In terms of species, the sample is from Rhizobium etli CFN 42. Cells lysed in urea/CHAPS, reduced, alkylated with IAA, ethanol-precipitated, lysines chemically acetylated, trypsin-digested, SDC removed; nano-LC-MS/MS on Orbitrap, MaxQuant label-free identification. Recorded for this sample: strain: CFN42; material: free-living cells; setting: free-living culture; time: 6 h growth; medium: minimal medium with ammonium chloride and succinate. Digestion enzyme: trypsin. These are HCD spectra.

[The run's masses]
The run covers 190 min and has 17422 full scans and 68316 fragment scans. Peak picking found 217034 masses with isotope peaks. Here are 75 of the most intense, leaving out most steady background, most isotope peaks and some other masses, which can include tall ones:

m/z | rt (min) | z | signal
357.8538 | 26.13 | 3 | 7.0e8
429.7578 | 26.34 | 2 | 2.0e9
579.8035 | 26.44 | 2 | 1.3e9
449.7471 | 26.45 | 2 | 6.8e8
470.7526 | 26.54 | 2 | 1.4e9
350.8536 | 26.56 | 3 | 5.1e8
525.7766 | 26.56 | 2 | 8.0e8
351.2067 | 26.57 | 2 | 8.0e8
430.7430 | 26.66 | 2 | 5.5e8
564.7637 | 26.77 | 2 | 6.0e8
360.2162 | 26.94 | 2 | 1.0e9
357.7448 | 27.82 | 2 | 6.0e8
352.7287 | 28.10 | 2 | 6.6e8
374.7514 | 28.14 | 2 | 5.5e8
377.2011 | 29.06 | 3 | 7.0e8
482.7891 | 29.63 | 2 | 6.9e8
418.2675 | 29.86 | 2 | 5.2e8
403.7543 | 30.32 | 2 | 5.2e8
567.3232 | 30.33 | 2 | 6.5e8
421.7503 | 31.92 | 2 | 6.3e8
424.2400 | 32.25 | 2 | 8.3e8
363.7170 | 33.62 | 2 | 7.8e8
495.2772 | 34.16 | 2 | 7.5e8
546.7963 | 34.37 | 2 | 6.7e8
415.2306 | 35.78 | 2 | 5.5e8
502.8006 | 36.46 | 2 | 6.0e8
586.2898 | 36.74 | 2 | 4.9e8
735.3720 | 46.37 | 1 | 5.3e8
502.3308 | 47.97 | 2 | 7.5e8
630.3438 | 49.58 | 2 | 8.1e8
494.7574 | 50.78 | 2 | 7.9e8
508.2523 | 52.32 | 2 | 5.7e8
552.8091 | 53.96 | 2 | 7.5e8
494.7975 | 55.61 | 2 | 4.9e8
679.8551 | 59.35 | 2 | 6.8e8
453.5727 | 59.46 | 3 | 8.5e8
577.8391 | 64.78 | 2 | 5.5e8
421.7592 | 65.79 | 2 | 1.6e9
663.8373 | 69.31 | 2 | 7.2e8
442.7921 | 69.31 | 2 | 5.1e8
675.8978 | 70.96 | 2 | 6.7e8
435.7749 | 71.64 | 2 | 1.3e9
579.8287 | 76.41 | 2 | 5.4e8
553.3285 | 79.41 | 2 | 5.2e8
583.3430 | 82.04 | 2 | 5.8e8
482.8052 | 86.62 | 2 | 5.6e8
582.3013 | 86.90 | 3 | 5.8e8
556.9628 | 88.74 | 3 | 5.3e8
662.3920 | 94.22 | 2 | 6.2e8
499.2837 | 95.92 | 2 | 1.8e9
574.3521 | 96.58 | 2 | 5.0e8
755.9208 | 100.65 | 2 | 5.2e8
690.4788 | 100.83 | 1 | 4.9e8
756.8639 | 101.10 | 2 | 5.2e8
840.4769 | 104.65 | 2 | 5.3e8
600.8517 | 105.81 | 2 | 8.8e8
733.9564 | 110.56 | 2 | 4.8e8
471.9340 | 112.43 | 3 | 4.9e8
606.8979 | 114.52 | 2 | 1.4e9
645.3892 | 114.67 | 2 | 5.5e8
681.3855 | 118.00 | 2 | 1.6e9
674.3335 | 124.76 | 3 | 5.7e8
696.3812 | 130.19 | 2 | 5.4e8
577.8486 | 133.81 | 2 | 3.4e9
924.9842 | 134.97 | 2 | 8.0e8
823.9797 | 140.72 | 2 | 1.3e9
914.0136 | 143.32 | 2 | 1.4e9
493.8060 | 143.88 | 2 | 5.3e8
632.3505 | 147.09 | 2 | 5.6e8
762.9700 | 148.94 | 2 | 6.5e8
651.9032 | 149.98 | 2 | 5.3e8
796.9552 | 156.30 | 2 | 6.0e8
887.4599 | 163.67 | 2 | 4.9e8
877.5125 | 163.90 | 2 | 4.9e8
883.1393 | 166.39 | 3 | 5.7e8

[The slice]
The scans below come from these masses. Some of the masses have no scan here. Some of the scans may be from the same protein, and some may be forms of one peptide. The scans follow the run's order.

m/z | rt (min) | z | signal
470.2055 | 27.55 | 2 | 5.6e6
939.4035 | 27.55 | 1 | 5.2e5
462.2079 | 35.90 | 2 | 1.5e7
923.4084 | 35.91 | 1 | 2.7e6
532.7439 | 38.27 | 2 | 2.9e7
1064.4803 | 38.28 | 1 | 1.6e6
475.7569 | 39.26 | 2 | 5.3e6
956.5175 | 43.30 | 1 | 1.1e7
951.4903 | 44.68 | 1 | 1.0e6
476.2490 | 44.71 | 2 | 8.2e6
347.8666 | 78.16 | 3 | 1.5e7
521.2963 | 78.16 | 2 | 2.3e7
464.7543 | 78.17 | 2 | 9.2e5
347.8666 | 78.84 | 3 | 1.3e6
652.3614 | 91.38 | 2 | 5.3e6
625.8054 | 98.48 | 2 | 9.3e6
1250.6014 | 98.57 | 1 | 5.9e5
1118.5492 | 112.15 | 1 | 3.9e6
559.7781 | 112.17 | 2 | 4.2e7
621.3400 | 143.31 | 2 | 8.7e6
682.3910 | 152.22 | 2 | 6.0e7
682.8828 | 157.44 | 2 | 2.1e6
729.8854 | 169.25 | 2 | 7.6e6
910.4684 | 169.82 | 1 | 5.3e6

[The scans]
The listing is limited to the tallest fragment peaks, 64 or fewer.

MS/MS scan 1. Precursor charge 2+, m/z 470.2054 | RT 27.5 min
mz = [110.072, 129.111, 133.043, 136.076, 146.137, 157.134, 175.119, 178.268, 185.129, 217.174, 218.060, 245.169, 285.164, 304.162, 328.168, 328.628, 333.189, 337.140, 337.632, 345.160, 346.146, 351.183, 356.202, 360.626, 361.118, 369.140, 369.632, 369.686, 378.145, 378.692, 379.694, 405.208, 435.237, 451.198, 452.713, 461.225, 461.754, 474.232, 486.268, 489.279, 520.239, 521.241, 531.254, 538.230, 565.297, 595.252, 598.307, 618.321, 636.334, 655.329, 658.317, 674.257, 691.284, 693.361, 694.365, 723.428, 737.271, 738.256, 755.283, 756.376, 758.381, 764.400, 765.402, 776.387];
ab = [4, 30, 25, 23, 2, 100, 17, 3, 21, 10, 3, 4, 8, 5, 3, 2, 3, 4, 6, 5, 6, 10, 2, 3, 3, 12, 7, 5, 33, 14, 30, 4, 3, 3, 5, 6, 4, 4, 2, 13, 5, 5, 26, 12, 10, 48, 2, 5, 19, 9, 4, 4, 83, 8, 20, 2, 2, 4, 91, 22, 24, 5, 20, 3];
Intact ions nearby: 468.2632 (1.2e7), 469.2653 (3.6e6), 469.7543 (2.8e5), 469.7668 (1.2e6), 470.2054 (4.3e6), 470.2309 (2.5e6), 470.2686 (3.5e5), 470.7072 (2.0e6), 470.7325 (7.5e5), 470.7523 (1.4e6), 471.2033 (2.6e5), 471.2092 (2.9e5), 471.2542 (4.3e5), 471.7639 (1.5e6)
Explained peaks: y(1) +R (175.119), y(2) +E (304.162), y(3) +M(ox) (451.198), y(4) +S (538.230), y(5) +G (595.252), y(6) +C(cam) (755.283), y(6)++ (378.145), b(2) +AI (185.129), b(3) +C(cam) (345.160), y(4)-CH4SO (474.232), y(5)-CH4SO (531.254), y(6)-CH4SO (691.284), y(6)-H2O (737.271), y(6)-NH3 (738.256), y(6)-CH4SO++ (346.146), y(6)-H2O++ (369.140), y(6)-NH3++ (369.632), a(2) (157.134), int C(cam)G (218.060), immonium C(cam) (133.043)
Best hit: AIC(cam)GSM(ox)ER (almost certain, 99%)
Source protein: Threonine--tRNA ligase (thrS, Q2K859)

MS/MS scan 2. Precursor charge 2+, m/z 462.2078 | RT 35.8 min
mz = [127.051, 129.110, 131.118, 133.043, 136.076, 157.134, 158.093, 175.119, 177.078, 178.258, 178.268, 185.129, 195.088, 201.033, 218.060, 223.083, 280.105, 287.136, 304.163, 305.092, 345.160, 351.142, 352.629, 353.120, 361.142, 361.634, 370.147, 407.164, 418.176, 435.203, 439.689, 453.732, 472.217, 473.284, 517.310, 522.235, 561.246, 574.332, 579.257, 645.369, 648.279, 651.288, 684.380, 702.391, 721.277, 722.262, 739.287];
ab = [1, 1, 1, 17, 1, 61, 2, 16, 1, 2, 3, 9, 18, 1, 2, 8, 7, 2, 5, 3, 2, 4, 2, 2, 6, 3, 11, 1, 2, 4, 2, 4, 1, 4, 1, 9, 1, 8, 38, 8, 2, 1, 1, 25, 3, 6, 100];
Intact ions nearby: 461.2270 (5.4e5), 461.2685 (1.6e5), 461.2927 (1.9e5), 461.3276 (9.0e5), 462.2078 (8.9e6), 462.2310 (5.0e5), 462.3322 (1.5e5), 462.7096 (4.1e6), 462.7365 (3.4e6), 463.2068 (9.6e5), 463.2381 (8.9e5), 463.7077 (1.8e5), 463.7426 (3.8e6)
Against scan 1, the neutral mass is about 16.00 Da lighter. Recurring here: that scan's b(2), b(3), y(1) and y(2). Moved by the same mass, divided by the ion's charge: scan 1's y(3) to 435.203, y(4) to 522.235, y(5) to 579.257, y(6) to 739.287, y(6)++ to 370.147.
Explained peaks: y(1) +R (175.119), y(2) +E (304.163), y(3) +M (435.203), y(4) +S (522.235), y(5) +G (579.257), y(6) +C(cam) (739.287), y(6)++ (370.147), b(2) +AI (185.129), b(3) +C(cam) (345.160), y(1)-NH3 (158.093), y(2)-NH3 (287.136), y(3)-NH3 (418.176), y(5)-H2O (561.246), y(6)-H2O (721.277), y(6)-NH3 (722.262), y(6)-H2O++ (361.142), y(6)-NH3++ (361.634), a(2) (157.134), int C(cam)G (218.060), int C(cam)GS (305.092), immonium C(cam) (133.043)
Best hit: AIC(cam)GSMER (almost certain, 99%)
Source protein: Threonine--tRNA ligase (thrS, Q2K859)

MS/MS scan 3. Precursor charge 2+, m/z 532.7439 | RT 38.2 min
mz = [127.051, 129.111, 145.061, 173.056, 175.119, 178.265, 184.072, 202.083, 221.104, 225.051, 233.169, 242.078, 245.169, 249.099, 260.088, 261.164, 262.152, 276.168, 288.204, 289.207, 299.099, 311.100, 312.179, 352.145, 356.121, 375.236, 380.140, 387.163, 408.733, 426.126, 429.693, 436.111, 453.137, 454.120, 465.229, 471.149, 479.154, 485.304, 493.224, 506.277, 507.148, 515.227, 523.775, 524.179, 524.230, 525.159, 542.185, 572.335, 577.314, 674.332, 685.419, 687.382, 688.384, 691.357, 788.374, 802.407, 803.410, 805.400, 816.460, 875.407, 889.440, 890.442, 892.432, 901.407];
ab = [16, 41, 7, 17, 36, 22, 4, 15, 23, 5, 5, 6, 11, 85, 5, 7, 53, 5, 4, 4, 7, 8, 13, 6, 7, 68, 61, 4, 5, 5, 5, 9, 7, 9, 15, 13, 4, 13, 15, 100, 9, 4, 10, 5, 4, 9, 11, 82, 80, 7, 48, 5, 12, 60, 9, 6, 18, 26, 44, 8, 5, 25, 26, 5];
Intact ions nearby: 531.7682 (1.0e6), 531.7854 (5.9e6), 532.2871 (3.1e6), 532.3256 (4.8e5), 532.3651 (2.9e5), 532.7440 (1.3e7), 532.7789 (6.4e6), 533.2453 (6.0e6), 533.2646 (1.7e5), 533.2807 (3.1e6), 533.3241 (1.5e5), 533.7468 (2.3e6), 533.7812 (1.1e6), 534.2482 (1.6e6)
Explained peaks: y(1) +R (175.119), y(2) +S (262.152), y(3) +L (375.236), y(4) +M (506.277), y(5) +A (577.314), y(6) +N (691.357), y(7) +N (805.400), y(8) +S (892.432), b(2) +GD (173.056), b(3) +S (260.088), y(6)-NH3 (674.332), y(7)-NH3 (788.374), y(8)-NH3 (875.407), b(3)-H2O (242.078), b(4)-H2O (356.121), b(5)-NH3 (471.149), b(6)-NH3 (542.185), a(2) (145.061), p-NH3++ (524.230), int SN-H2O (184.072), int SN (202.083), int SNNA (387.163)
Best hit: GDSNNAMLSR (almost certain, 99%)
Source protein: Threonine--tRNA ligase (thrS, Q2K859)

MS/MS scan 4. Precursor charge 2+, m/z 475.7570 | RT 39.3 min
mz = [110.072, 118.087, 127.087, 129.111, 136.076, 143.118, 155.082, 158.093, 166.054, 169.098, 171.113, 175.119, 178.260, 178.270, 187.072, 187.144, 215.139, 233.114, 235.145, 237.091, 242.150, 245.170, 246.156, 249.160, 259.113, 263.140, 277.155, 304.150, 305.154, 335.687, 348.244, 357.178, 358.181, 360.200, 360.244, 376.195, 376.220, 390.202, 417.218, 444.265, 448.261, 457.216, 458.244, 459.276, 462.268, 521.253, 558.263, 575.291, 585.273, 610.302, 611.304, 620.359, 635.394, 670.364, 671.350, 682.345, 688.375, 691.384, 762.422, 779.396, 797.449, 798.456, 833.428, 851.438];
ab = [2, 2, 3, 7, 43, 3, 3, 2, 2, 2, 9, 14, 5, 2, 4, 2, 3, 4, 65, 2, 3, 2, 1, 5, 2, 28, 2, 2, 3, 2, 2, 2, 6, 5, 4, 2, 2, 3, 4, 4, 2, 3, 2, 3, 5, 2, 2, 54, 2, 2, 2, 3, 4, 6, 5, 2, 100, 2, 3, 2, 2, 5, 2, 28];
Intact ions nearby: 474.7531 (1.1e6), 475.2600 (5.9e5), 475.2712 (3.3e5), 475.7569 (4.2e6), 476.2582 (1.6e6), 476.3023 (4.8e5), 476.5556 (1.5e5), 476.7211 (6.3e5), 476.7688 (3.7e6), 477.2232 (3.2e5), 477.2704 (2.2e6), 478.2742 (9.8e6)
Explained peaks: y(1) +R (175.119), y(3) +GQ (360.200), y(5) +TN (575.291), y(6) +L (688.375), y(7) +Y (851.438), b(2) +VY (263.140), b(3) +L (376.220), y(1)-NH3 (158.093), y(4)-NH3 (457.216), y(5)-NH3 (558.263), y(6)-H2O (670.364), y(6)-NH3 (671.350), y(6)-H2O++ (335.687), y(7)-H2O (833.428), y(7)-H2O++ (417.218), a(2) (235.145), int LT-CO (187.144), int LT (215.139), int YL-CO (249.160), int YL (277.155), immonium Y (136.076)
Best hit: VYLTNGQR (almost certain, 99%)
Source protein: KTSC domain-containing protein (NXC12_CH03361, A0AAN1BHE9)

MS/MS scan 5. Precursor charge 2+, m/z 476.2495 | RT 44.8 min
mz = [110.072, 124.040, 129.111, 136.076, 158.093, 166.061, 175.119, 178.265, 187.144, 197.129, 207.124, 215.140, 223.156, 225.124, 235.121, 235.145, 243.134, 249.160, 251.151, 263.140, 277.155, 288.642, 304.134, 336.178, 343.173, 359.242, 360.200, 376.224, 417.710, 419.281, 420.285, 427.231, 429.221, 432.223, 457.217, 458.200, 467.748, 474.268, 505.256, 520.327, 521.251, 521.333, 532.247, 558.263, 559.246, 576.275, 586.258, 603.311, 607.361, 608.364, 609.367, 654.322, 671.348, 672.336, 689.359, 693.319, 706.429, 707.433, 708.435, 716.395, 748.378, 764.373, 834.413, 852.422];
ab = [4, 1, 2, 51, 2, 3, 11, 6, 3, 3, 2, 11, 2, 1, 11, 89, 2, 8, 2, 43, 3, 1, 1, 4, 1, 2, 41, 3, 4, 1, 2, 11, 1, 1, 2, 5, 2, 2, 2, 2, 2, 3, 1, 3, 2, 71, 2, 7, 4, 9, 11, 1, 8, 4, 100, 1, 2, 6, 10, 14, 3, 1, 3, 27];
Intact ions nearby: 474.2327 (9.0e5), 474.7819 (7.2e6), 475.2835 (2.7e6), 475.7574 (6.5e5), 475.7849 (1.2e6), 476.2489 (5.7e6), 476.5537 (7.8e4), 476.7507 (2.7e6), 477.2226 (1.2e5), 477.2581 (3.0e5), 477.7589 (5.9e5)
Relative to scan 4, this peptide measures about 0.99 Da heavier. Shared peaks include scan 4's b(2), b(3), y(1) and y(3). Shifted by that mass: that scan's y(5) to 576.275, y(6) to 689.359, y(7) to 852.422.
Explained peaks: y(1) +R (175.119), y(3) +GQ (360.200), y(5) +TN(deam) (576.275), y(5)++ (288.642), y(6) +L (689.359), y(7) +Y (852.422), b(2) +VY (263.140), b(3) +L (376.224), y(1)-NH3 (158.093), y(3)-NH3 (343.173), y(4)-H2O (457.217), y(4)-NH3 (458.200), y(5)-H2O (558.263), y(5)-NH3 (559.246), y(6)-H2O (671.348), y(6)-NH3 (672.336), y(6)-H2O++ (336.178), y(7)-H2O (834.413), y(7)-H2O++ (417.710), a(2) (235.145), int LT-CO (187.144), int LT-H2O (197.129), int LT (215.140), int YL-CO (249.160), int YL (277.155), immonium Y (136.076)
Best hit: VYLTN(deam)GQR (almost certain, 99%)
Source protein: KTSC domain-containing protein (NXC12_CH03361, A0AAN1BHE9)

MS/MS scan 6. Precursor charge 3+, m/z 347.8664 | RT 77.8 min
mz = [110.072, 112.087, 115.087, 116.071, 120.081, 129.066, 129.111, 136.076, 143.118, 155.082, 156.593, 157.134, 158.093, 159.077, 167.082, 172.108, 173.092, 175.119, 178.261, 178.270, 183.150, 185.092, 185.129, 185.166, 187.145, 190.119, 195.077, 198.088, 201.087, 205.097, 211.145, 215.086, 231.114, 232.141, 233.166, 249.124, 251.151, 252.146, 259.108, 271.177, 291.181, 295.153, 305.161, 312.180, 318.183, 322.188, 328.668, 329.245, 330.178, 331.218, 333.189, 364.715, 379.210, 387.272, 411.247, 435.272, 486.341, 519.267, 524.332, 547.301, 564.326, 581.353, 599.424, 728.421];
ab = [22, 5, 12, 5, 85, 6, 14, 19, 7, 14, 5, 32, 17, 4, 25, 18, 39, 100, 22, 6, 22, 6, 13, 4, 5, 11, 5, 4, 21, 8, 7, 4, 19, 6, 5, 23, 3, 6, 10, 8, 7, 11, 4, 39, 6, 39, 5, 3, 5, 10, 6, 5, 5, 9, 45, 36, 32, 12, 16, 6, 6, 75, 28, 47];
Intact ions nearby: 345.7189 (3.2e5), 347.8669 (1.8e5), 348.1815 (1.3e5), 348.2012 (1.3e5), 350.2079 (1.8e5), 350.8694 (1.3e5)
Explained peaks: y(1) +R (175.119), y(2) +H (312.180), y(2)++ (156.593), y(3) +V (411.247), y(4) +L (524.332), y(5) +G (581.353), y(5)++ (291.181), y(6) +F (728.421), y(6)++ (364.715), b(2) +LA (185.129), y(1)-NH3 (158.093), y(2)-NH3 (295.153), y(5)-NH3 (564.326), a(2) (157.134), int AE-CO (173.092), int AE (201.087), int FG (205.097), int FGL (318.183), immonium H (110.072), immonium R-NH3 (112.087), immonium F (120.081)
Best hit: LAEFGLVHR (almost certain, 99%)
Source protein: Threonine--tRNA ligase (thrS, Q2K859)

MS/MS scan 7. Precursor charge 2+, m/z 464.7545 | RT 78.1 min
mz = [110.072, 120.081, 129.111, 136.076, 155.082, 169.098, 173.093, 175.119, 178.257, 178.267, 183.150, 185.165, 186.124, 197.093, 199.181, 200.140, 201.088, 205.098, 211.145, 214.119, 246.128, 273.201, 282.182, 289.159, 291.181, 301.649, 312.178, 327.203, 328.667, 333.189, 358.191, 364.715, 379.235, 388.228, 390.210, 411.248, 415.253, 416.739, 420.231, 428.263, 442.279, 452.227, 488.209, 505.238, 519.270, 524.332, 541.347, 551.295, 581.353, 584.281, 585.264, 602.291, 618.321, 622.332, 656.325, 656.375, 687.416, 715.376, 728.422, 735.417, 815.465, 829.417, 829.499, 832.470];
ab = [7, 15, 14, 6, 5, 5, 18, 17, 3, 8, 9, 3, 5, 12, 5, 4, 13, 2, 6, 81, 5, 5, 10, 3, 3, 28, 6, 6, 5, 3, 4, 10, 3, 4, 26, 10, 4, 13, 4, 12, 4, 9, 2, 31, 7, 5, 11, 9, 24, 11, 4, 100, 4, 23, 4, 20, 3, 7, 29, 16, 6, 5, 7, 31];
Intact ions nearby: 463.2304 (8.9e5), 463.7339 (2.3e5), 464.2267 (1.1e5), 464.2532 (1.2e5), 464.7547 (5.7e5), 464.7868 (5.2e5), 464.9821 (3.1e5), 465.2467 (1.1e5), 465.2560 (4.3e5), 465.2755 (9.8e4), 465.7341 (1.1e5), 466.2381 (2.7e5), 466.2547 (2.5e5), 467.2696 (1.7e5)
Compared with scan 6, this peptide measures about 113.08 Da lighter. The two peak together, so the shorter may have broken off the longer in the ion source. The peaks in common include scan 6's y(1), y(2), y(3), y(4), y(5), y(5)++, y(6) and y(6)++.
Explained peaks: y(1) +R (175.119), y(2) +H (312.178), y(3) +V (411.248), y(4) +L (524.332), y(5) +G (581.353), y(5)++ (291.181), y(6) +F (728.422), y(6)++ (364.715), b(2) +AE (201.088), y(7)-H2O++ (420.231), a(2) (173.093), immonium H (110.072), immonium F (120.081)
Best hit: AEFGLVHR (almost certain, 99%)
Source protein: Threonine--tRNA ligase (thrS, Q2K859)

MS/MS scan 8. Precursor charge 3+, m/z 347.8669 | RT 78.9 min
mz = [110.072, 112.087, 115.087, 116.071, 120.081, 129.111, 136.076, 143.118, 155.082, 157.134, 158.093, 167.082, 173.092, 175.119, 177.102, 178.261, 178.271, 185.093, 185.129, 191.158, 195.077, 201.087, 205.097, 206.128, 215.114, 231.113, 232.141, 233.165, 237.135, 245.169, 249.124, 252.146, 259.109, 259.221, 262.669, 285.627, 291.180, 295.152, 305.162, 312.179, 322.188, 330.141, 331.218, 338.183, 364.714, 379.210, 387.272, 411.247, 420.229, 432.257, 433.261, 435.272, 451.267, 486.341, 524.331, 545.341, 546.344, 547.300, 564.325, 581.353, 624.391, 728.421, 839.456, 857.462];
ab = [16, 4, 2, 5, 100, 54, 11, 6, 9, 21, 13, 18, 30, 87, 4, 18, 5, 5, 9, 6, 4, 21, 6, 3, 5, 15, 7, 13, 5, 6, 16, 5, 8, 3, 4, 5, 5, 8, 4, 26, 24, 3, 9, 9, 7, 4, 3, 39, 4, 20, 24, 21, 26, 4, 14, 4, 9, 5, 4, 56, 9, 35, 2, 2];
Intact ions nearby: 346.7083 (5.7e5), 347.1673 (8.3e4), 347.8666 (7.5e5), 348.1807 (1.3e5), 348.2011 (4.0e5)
The same precursor as scan 6. Shared peaks include that scan's y(1), y(2), y(3), y(4), y(5), y(5)++, y(6) and y(6)++.
Explained peaks: y(1) +R (175.119), y(2) +H (312.179), y(3) +V (411.247), y(3)++ (206.128), y(4) +L (524.331), y(4)++ (262.669), y(5) +G (581.353), y(5)++ (291.180), y(6) +F (728.421), y(6)++ (364.714), y(7) +E (857.462), b(2) +LA (185.129), y(1)-NH3 (158.093), y(2)-NH3 (295.152), y(5)-NH3 (564.325), y(7)-H2O (839.456), y(7)-H2O++ (420.229), a(2) (157.134), int AE-CO (173.092), int FG-CO (177.102), int AE (201.087), int FG (205.097), int VH (237.135), immonium H (110.072), immonium R-NH3 (112.087), immonium F (120.081)
Best hit: LAEFGLVHR (almost certain, 99%)
Source protein: Threonine--tRNA ligase (thrS, Q2K859)

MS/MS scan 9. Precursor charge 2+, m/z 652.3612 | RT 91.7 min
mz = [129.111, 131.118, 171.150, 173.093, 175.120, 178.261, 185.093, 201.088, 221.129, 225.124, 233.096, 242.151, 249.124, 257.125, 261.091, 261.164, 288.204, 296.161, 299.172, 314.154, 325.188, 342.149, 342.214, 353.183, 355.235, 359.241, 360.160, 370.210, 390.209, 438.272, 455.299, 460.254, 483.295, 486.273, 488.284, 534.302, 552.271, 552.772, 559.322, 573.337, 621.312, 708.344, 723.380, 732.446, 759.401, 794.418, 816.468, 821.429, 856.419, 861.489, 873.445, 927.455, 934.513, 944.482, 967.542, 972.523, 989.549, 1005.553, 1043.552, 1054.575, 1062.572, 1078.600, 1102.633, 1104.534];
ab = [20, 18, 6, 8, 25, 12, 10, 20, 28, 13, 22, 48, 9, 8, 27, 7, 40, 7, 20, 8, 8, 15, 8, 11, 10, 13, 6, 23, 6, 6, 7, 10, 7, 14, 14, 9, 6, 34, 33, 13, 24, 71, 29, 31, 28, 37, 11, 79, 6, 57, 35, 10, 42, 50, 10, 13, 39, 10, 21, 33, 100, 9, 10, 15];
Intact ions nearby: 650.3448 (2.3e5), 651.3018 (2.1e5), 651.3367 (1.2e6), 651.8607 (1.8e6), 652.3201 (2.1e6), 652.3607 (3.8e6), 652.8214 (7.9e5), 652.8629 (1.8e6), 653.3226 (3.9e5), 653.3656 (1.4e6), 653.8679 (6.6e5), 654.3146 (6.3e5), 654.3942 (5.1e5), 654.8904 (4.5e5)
Explained peaks: y(1) +R (175.120), y(6) (621.312), y(7) +S (708.344), y(8) +I (821.429), y(9) +I (934.513), y(10) +A (1005.553), y(11) +G (1062.572), b(2) +LQ (242.151), b(3) +G (299.172), b(4) +A (370.210), b(5) +I (483.295), b(2)-NH3 (225.124), b(4)-NH3 (353.183), a(4) (342.214), a(5) (455.299), int QGA (257.125), int GAII (355.235)
Best hit: LQGAIISGGGQFR (almost certain, 99%)
Source protein: Protease protein (sohB, Q2KBU6)

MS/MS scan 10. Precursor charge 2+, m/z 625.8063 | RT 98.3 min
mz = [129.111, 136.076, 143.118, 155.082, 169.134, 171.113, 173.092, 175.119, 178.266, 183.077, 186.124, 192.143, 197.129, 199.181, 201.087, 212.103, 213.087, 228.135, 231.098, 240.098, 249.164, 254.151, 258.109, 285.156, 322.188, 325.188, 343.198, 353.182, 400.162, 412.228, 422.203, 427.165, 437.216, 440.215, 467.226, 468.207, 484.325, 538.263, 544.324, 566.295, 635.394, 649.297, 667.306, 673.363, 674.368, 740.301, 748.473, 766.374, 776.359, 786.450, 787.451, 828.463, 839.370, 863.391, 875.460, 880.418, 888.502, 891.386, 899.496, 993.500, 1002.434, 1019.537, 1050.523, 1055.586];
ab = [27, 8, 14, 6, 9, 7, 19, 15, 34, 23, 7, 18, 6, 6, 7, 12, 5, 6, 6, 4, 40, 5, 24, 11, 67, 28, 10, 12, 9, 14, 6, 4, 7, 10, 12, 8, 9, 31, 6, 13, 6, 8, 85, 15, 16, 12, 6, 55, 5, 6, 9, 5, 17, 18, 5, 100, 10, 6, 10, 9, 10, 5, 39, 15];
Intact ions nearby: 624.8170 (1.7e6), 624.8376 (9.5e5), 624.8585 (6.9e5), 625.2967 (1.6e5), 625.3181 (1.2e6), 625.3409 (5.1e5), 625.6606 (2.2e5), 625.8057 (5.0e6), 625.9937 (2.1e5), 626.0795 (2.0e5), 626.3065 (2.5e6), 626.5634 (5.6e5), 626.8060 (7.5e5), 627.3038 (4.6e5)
Explained peaks: y(1) +R (175.119), y(2) +F (322.188), y(3) +D (437.216), y(4) +T (538.263), y(5) +E (667.306), y(6) +V (766.374), y(7) +N (880.418), y(8) +L (993.500), y(9) +G (1050.523), b(2) +EA (201.087), b(3) +G (258.109), y(5)-H2O (649.297), y(7)-NH3 (863.391), b(2)-H2O (183.077), b(3)-H2O (240.098), b(4)-H2O (353.182), b(5)-H2O (467.226), b(5)-NH3 (468.207), b(6)-H2O (566.295), a(2) (173.092), int GL-CO (143.118), int GL (171.113), int ET-H2O (213.087), int LN (228.135), int ET (231.098), int GLN (285.156)
Best hit: EAGLNVETDFR (almost certain, 99%)
Source protein: Threonine--tRNA ligase (thrS, Q2K859)

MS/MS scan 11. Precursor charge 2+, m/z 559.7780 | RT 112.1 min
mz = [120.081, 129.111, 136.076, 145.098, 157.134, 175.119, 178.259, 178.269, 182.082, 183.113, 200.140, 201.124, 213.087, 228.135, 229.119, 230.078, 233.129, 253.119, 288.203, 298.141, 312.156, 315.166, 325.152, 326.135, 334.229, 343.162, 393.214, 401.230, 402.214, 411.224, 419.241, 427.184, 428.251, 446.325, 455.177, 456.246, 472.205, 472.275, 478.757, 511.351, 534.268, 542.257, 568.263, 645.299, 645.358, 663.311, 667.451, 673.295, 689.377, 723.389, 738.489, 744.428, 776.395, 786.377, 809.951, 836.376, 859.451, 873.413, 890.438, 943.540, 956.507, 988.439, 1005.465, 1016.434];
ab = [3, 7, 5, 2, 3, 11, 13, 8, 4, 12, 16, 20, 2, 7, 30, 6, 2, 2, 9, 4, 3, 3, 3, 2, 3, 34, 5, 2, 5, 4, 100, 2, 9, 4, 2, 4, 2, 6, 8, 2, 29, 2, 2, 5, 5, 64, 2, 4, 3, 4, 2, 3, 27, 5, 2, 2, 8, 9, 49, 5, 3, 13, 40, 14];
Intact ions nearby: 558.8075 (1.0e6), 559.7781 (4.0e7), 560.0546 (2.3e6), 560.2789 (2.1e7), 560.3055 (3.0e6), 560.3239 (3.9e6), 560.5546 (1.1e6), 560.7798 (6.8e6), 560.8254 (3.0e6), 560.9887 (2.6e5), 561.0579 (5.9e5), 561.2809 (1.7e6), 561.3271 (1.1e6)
Explained peaks: y(1) +R (175.119), y(3) +PF (419.241), y(4) +D (534.268), y(5) +E (663.311), y(6) +L (776.395), y(7) +N (890.438), y(8) +D (1005.465), b(2) +LD (229.119), b(3) +N (343.162), b(4) +L (456.246), y(3)-H2O (401.230), y(3)-NH3 (402.214), y(5)-H2O (645.299), y(7)-NH3 (873.413), y(8)-NH3 (988.439), b(3)-H2O (325.152), b(3)-NH3 (326.135), b(5)-NH3 (568.263), a(2) (201.124), a(3) (315.166), a(4) (428.251), int NL-CO (200.140), int DP (213.087), int NL (228.135), int DN (230.078), int DNLE (472.205), immonium F (120.081)
Best hit: LDNLEDPFR (almost certain, 99%)
Source protein: Succinate dehydrogenase iron-sulfur subunit (sdhB, Q2K3E6)

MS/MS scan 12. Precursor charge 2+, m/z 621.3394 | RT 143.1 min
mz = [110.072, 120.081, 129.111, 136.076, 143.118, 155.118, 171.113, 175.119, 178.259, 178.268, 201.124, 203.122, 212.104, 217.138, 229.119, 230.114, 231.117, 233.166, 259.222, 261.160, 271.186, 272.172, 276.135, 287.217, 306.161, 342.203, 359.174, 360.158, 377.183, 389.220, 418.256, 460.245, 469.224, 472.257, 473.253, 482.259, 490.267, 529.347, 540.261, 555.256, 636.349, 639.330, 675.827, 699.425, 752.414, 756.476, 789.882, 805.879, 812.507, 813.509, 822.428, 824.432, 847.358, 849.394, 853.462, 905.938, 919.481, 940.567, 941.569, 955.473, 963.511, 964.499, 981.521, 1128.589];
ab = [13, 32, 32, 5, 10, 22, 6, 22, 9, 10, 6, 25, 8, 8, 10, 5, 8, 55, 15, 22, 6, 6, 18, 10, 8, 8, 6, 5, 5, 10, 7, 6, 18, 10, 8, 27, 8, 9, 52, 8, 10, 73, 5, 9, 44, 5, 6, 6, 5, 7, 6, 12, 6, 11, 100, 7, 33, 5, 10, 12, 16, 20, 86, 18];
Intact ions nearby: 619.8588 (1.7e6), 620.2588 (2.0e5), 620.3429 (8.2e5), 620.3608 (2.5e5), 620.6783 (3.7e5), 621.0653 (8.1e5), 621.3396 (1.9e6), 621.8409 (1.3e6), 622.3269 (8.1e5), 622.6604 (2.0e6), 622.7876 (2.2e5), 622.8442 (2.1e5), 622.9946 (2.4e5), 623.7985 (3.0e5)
Explained peaks: y(1) +R (175.119), y(2) +M (306.161), y(3) +Y (469.224), y(4) +A (540.261), y(5) +V (639.330), y(6) +L (752.414), y(7) +T (853.462), y(8) +Q (981.521), y(9) +F (1128.589), b(2) +IF (261.160), b(3) +Q (389.220), b(4) +T (490.267), y(8)-H2O (963.511), y(8)-NH3 (964.499), y(8)-H2O++ (482.259), b(4)-H2O (472.257), a(2) (233.166), int VA-CO (143.118), int VA (171.113), int QT-H2O (212.104), int QT (230.114), int FQ (276.135), int FQT-H2O (359.174), int FQT (377.183), immonium F (120.081), immonium Y (136.076)
Best hit: IFQTLVAYMR (almost certain, 99%)
Source protein: Threonine--tRNA ligase (thrS, Q2K859)

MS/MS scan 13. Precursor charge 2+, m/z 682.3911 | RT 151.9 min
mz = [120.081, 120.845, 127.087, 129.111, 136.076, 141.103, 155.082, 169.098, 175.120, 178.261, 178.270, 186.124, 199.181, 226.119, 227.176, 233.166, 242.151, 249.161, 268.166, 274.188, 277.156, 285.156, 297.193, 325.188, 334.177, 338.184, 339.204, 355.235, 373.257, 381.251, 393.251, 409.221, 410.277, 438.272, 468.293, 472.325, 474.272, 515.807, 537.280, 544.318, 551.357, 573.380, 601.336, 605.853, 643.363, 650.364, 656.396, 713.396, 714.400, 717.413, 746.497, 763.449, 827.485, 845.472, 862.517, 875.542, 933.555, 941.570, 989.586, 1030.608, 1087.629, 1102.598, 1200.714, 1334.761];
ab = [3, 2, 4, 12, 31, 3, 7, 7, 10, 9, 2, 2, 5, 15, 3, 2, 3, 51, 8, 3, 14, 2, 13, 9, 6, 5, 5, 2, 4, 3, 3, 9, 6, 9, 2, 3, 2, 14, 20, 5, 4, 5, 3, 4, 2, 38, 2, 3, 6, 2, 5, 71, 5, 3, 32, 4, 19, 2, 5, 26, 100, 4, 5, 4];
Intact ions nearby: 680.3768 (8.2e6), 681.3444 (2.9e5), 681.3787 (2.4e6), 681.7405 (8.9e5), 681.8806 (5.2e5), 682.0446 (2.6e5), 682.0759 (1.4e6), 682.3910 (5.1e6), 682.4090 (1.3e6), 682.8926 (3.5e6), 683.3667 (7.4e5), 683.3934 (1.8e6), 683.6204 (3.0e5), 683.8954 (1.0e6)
Explained peaks: y(1) +R (175.120), y(2) +Y (338.184), y(3) +A (409.221), y(4) +Q (537.280), y(5) +L (650.364), y(6) +L (763.449), y(7) +V (862.517), y(8) +A (933.555), y(9) +P (1030.608), y(9)++ (515.807), y(10) +G (1087.629), y(10)++ (544.318), y(11) +L (1200.714), b(2) +YL (277.156), b(3) +G (334.177), b(6) +PAV (601.336), a(2) (249.161), int GP-CO (127.087), int PA-CO (141.103), int GP (155.082), int PA (169.098), int LL-CO (199.181), int GPA (226.119), int LL (227.176), int LQ (242.151), int LGP (268.166), int GPAV (325.188), int LGPA (339.204), int LLQ (355.235), int PAVL (381.251), immonium Y (136.076)
Best hit: YLGPAVLLQAYR (almost certain, 99%)
Source protein: Succinate dehydrogenase iron-sulfur subunit (sdhB, Q2K3E6)

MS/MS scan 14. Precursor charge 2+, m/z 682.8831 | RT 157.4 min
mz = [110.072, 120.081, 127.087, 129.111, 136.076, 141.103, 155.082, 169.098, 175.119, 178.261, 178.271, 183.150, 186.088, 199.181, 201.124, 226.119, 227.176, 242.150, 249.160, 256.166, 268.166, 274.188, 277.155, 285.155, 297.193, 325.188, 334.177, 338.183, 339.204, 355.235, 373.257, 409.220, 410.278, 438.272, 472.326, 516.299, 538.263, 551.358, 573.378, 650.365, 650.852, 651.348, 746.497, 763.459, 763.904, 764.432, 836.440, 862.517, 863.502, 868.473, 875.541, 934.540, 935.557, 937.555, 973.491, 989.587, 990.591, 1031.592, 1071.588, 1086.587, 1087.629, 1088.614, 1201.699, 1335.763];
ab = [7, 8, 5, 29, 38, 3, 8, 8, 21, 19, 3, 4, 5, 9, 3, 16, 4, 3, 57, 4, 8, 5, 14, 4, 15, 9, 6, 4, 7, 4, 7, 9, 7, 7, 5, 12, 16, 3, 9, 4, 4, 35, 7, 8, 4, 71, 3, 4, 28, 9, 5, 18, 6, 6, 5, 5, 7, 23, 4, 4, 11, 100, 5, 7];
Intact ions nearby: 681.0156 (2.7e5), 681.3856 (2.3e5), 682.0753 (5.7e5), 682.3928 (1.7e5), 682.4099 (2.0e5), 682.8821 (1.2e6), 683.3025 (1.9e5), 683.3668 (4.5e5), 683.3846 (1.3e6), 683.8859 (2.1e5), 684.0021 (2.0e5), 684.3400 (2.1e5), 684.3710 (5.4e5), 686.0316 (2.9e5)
Compared with scan 13, this peptide measures about 0.98 Da heavier. Shared peaks include that scan's b(2), b(3), y(1), y(2) and y(3). Shifted by that mass: scan 13's y(4) to 538.263, y(5) to 651.348, y(6) to 764.432, y(7) to 863.502, y(8) to 934.540.
Explained peaks: y(1) +R (175.119), y(2) +Y (338.183), y(3) +A (409.220), y(4) +Q(deam) (538.263), y(5) +L (651.348), y(6) +L (764.432), y(7) +V (863.502), y(8) +A (934.540), y(9) +P (1031.592), y(9)++ (516.299), y(10) +G (1088.614), y(11) +L (1201.699), b(2) +YL (277.155), b(3) +G (334.177), y(10)-NH3 (1071.588), a(2) (249.160), int GP-CO (127.087), int PA-CO (141.103), int GP (155.082), int PA (169.098), int LL-CO (199.181), int GPA (226.119), int LL (227.176), int LGP (268.166), int GPAV (325.188), int LGPA (339.204), immonium Y (136.076)
Best hit: YLGPAVLLQ(deam)AYR (almost certain, 99%)
Source protein: Succinate dehydrogenase iron-sulfur subunit (sdhB, Q2K3E6)

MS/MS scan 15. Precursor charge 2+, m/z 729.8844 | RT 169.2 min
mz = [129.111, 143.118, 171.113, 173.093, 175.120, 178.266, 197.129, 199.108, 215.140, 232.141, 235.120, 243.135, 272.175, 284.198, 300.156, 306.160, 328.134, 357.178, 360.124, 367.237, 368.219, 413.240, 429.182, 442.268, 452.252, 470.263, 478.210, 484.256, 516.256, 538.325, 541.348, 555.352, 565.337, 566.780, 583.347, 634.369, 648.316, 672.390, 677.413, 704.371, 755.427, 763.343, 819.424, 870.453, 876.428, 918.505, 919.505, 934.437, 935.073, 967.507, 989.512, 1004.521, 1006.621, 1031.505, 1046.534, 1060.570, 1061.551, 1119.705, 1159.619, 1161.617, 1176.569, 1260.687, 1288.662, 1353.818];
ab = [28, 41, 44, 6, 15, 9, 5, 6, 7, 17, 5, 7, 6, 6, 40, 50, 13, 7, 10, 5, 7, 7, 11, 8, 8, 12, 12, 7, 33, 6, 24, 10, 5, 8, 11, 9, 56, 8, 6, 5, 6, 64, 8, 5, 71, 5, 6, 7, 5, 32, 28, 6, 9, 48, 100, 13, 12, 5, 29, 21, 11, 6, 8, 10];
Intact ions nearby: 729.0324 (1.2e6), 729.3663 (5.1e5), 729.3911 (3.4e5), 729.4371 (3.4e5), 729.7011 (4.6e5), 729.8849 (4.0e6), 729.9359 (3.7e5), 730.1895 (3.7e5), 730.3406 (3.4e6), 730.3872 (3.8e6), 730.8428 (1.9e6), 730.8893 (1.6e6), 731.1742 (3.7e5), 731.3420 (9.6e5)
Explained peaks: y(1) +R (175.120), y(2) +M (306.160), y(4) +GD (478.210), y(6) +GL (648.316), y(7) +D (763.343), y(8) +I (876.428), y(9) +L (989.512), y(10) +G (1046.534), y(11) +L (1159.619), y(12) +E (1288.662), b(2) +GL (171.113), b(3) +E (300.156), b(4) +L (413.240), b(5) +G (470.263), b(6) +L (583.347), b(5)-H2O (452.252), b(6)-H2O (565.337), a(2) (143.118), a(5) (442.268), a(6) (555.352), int LE-CO (215.140), int LE (243.135), int LGL (284.198)
Best hit: GLELGLIDGLGDMR (almost certain, 99%)
Source protein: Protease protein (sohB, Q2KBU6)

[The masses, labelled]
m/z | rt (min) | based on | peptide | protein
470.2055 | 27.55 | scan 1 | AIC(cam)GSM(ox)ER | thrS
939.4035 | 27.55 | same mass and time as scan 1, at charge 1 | AIC(cam)GSM(ox)ER | thrS
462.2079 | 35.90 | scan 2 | AIC(cam)GSMER | thrS
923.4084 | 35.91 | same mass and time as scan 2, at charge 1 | AIC(cam)GSMER | thrS
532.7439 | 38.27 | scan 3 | GDSNNAMLSR | thrS
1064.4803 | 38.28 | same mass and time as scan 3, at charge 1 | GDSNNAMLSR | thrS
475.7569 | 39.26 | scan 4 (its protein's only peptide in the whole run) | VYLTNGQR | KTSC domain-containing protein (A0AAN1BHE9) (rests on one peptide)
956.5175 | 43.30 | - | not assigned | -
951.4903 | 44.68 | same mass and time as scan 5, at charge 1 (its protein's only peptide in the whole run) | VYLTN(deam)GQR | KTSC domain-containing protein (A0AAN1BHE9) (rests on one peptide)
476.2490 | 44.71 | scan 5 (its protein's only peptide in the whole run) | VYLTN(deam)GQR | KTSC domain-containing protein (A0AAN1BHE9) (rests on one peptide)
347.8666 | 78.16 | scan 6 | LAEFGLVHR | thrS
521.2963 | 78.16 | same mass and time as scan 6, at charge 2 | LAEFGLVHR | thrS
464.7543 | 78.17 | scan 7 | AEFGLVHR | thrS
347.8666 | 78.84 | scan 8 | LAEFGLVHR | thrS
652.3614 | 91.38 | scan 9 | LQGAIISGGGQFR | sohB
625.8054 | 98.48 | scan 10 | EAGLNVETDFR | thrS
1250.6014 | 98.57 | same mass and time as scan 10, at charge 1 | EAGLNVETDFR | thrS
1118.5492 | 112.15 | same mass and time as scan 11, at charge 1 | LDNLEDPFR | sdhB
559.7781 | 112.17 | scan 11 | LDNLEDPFR | sdhB
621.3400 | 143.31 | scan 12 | IFQTLVAYMR | thrS
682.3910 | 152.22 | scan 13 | YLGPAVLLQAYR | sdhB
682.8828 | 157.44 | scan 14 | YLGPAVLLQ(deam)AYR | sdhB
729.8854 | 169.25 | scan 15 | GLELGLIDGLGDMR | sohB
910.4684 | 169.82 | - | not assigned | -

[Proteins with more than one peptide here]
- Scans 1, 2, 3, 6, 7, 8, 10 and 12: 6 peptides of Threonine--tRNA ligase (thrS, Q2K859). These scans cover residues 210-219, 275-284, 368-376, 532-539 and 583-593 of its 668 residues.
- Scans 9 and 15: 2 peptides of Protease protein (sohB, Q2KBU6). These scans cover residues 25-37 and 212-225 of its 286 residues.
- Scans 11, 13 and 14: 2 peptides of Succinate dehydrogenase iron-sulfur subunit (sdhB, Q2K3E6). These scans cover residues 190-201 and 215-223 of its 259 residues.